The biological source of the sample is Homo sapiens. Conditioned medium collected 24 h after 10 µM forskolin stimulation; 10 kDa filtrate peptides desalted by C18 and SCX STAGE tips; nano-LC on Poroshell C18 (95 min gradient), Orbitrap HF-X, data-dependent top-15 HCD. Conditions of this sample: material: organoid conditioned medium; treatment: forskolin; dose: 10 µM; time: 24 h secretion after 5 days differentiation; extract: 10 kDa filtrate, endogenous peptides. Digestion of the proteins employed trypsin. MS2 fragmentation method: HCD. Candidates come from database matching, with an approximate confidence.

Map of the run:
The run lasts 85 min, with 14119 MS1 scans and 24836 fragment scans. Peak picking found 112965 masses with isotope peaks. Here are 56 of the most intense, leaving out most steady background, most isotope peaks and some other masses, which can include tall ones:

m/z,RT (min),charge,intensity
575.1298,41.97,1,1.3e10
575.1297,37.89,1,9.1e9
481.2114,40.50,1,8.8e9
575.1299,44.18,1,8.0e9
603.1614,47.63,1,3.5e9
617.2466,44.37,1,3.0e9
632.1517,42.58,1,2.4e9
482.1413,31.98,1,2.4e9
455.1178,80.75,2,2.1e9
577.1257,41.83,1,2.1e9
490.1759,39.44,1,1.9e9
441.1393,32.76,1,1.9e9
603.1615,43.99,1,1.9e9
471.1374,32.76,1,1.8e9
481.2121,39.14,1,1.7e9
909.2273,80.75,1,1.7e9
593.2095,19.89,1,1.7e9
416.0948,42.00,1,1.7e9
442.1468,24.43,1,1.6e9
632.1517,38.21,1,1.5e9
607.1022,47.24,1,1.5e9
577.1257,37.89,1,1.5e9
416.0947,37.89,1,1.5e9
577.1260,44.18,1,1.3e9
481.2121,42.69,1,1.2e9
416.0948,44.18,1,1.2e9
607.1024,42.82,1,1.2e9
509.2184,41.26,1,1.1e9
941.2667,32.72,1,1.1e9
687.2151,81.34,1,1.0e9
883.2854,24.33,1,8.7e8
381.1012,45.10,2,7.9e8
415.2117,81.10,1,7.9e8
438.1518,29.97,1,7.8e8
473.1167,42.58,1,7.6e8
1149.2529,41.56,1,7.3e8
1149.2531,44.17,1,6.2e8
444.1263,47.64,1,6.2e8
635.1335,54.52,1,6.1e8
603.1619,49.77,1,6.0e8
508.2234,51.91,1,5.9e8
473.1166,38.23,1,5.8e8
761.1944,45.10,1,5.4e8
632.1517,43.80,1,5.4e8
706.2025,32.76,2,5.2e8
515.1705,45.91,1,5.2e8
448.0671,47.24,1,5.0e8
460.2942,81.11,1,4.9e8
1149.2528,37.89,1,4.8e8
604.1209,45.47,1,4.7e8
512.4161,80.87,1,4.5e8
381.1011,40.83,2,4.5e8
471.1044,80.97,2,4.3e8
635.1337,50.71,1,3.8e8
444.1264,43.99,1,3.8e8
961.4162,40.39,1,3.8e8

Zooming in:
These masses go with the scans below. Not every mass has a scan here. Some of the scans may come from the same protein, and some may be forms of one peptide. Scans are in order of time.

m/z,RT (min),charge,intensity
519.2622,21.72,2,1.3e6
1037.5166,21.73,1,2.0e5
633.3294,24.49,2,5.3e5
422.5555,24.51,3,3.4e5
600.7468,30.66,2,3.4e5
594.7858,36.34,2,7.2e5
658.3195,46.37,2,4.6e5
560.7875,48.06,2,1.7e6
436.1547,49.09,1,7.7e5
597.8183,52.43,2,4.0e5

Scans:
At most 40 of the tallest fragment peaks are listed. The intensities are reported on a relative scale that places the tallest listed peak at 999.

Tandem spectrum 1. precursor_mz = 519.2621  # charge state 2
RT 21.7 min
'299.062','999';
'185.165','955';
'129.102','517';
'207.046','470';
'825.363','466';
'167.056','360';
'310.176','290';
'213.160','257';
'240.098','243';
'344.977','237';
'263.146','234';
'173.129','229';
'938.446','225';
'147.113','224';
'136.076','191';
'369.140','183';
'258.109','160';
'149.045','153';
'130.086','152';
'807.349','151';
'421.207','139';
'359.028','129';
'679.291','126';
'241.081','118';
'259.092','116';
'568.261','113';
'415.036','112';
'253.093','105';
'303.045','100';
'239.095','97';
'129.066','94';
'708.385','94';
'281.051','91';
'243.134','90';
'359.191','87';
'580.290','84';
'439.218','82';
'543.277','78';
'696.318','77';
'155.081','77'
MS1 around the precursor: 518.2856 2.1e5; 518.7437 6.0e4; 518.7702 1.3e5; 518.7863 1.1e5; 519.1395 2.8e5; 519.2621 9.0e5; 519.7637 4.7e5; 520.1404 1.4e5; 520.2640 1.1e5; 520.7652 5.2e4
Labelled peaks: 147.113 y1; 310.176 y2; 439.218 y3; 568.261 y4; 696.318 y5; 825.363 y6; 938.446 y7; 213.160 b2; 129.102 y1-H2O; 130.086 y1-NH3; 421.207 y3-H2O; 679.291 y5-NH3; 807.349 y6-H2O; 185.165 a2; 136.076 imm Y
Possible peptides:
1) VLEQEEYK 0.99

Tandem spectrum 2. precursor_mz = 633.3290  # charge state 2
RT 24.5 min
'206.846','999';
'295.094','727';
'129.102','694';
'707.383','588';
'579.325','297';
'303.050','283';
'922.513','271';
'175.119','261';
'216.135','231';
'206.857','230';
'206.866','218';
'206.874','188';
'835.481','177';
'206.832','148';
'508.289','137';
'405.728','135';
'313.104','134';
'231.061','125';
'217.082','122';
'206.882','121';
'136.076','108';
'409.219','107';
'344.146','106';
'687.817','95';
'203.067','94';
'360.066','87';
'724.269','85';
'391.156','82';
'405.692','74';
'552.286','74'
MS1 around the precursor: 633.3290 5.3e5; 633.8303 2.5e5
Labelled peaks: 175.119 y1; 409.219 y3; 508.289 y4; 579.325 y5; 707.383 y6; 835.481 y7; 922.513 y8; 231.061 b2; 344.146 b3; 203.067 a2; 136.076 imm Y
Possible peptides:
1) DDLSKQAVAYR 0.99

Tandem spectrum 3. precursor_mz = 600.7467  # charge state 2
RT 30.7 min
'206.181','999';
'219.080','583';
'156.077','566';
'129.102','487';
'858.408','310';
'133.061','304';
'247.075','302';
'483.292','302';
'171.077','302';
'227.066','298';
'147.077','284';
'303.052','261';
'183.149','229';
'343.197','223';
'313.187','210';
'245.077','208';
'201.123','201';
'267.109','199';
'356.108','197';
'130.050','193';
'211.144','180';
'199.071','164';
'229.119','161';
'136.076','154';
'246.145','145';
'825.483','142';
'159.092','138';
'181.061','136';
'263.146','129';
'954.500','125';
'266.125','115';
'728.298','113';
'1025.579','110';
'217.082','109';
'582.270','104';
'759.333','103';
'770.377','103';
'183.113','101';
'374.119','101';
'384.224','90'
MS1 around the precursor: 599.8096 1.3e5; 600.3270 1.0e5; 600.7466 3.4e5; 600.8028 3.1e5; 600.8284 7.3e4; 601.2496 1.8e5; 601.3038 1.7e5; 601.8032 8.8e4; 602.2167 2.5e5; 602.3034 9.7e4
Labelled peaks: 156.077 y1; 728.298 y5; 245.077 b2; 374.119 b3; 266.125 y2-H2O; 267.109 y2-NH3; 227.066 b2-H2O; 356.108 b3-H2O; 217.082 a2; 159.092 imm W
Possible peptides:
1) EDEVEEWQH 0.99

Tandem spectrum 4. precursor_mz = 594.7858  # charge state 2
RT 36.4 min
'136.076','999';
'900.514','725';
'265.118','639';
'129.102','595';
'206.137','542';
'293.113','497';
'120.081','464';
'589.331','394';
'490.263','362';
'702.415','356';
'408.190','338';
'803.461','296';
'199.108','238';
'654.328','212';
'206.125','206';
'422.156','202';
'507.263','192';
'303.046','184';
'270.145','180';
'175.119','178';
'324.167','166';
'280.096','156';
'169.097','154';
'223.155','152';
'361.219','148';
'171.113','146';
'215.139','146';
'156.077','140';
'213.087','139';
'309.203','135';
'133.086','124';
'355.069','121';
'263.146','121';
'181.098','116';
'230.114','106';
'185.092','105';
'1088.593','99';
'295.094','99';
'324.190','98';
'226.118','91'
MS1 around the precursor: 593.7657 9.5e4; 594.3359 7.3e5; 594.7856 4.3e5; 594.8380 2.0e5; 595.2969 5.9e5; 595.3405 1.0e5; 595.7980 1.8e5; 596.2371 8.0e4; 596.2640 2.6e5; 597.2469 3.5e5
Labelled peaks: 280.096 y2; 408.190 y3; 507.263 y4; 654.328 y5; 293.113 b2; 422.156 b3; 265.118 a2; 120.081 imm F; 136.076 imm Y
Possible peptides:
1) YEEIFVKNM[Oxidation] 0.99

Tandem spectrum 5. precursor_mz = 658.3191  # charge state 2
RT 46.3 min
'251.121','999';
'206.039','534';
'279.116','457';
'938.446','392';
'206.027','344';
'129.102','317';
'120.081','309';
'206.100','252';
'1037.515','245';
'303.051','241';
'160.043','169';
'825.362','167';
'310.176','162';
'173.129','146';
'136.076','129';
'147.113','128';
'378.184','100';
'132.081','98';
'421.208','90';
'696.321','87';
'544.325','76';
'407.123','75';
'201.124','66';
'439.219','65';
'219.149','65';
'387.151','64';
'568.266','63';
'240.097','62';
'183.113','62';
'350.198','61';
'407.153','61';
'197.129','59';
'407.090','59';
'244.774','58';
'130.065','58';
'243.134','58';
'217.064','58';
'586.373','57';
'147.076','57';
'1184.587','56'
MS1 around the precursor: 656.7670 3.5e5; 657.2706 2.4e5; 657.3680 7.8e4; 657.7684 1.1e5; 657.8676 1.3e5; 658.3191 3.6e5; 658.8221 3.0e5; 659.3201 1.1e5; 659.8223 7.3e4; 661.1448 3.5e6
Compared with scan 1, this peptide measures about 278.11 Da heavier. Shared peaks include that scan's y1, y2, y3, y4, y5, y6 and y7.
Labelled peaks: 147.113 y1; 310.176 y2; 439.219 y3; 568.266 y4; 696.321 y5; 825.362 y6; 938.446 y7; 1037.515 y8; 1184.587 y9; 279.116 b2; 378.184 b3; 129.102 y1-H2O; 421.208 y3-H2O; 251.121 a2; 243.134 internal-LE; 387.151 internal-EQE; 120.081 imm F; 136.076 imm Y
Possible peptides:
1) MFVLEQEEYK 0.99

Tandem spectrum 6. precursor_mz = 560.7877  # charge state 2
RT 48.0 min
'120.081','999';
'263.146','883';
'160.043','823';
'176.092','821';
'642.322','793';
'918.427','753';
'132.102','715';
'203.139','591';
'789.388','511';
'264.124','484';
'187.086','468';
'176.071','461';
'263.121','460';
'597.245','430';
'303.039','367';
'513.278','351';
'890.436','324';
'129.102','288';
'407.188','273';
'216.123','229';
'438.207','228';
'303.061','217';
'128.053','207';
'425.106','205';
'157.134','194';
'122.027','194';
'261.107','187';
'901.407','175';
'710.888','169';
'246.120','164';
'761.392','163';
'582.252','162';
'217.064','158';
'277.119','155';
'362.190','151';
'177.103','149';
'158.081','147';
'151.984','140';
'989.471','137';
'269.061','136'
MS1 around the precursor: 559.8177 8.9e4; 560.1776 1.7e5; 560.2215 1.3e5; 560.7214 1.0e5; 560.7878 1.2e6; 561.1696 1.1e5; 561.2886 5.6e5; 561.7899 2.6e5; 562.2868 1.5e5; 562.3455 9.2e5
Labelled peaks: 132.102 y1; 203.139 y2; 513.278 b4; 642.322 b5; 789.388 b6; 918.427 b7; 989.471 b8; 901.407 b7-NH3; 761.392 a6; 890.436 a7; 120.081 imm F
Possible peptides:
1) QRIDEFEAL 0.98

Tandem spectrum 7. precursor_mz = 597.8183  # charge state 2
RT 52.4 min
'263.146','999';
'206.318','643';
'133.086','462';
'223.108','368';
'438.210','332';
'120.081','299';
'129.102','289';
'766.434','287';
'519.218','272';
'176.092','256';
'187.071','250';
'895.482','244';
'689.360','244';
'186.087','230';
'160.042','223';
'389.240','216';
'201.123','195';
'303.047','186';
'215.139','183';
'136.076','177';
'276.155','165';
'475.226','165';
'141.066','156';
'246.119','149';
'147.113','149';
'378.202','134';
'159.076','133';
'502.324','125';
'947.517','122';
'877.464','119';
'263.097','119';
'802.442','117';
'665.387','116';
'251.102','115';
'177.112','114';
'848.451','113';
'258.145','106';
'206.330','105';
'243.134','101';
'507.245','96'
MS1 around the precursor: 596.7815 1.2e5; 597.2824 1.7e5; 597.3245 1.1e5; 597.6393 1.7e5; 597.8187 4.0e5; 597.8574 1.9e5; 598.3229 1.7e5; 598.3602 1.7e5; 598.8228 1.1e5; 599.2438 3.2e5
Labelled peaks: 147.113 y1; 276.155 y2; 389.240 y3; 502.324 y4; 665.387 y5; 766.434 y6; 895.482 y7; 187.071 b2; 129.102 y1-H2O; 258.145 y2-H2O; 877.464 y7-H2O; 159.076 a2; 378.202 internal-TYL; 507.245 internal-IETY; 136.076 imm Y
Possible peptides:
1) ADIETYLLEK 0.99

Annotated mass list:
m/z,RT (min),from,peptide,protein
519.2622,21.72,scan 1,VLEQEEYK,MYH2 (or a close relative)
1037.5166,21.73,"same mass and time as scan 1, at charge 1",VLEQEEYK,MYH2 (or a close relative)
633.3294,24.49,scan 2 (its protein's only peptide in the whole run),DDLSKQAVAYR,ATP5F1A (rests on one peptide)
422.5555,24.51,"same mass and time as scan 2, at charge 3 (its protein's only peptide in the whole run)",DDLSKQAVAYR,ATP5F1A (rests on one peptide)
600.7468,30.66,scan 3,EDEVEEWQH,EZR
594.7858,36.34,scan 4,YEEIFVKNM[Oxidation],TFPI
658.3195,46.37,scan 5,MFVLEQEEYK,MYH2 (or a close relative)
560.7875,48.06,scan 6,QRIDEFEAL,EZR
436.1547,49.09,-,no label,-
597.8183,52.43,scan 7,ADIETYLLEK,MYH2 (or a close relative)

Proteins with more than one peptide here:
- Scans 1, 5 and 7: 3 peptides of Myosin-2 (MYH2, Q9UKX2). These scans cover residues 264-273 and 496-505 of its 1941 residues. Each could also come from a close relative.
- Scans 3 and 6: 2 peptides of Ezrin (EZR, P15311). These scans cover residues 439-447 and 578-586 of its 586 residues.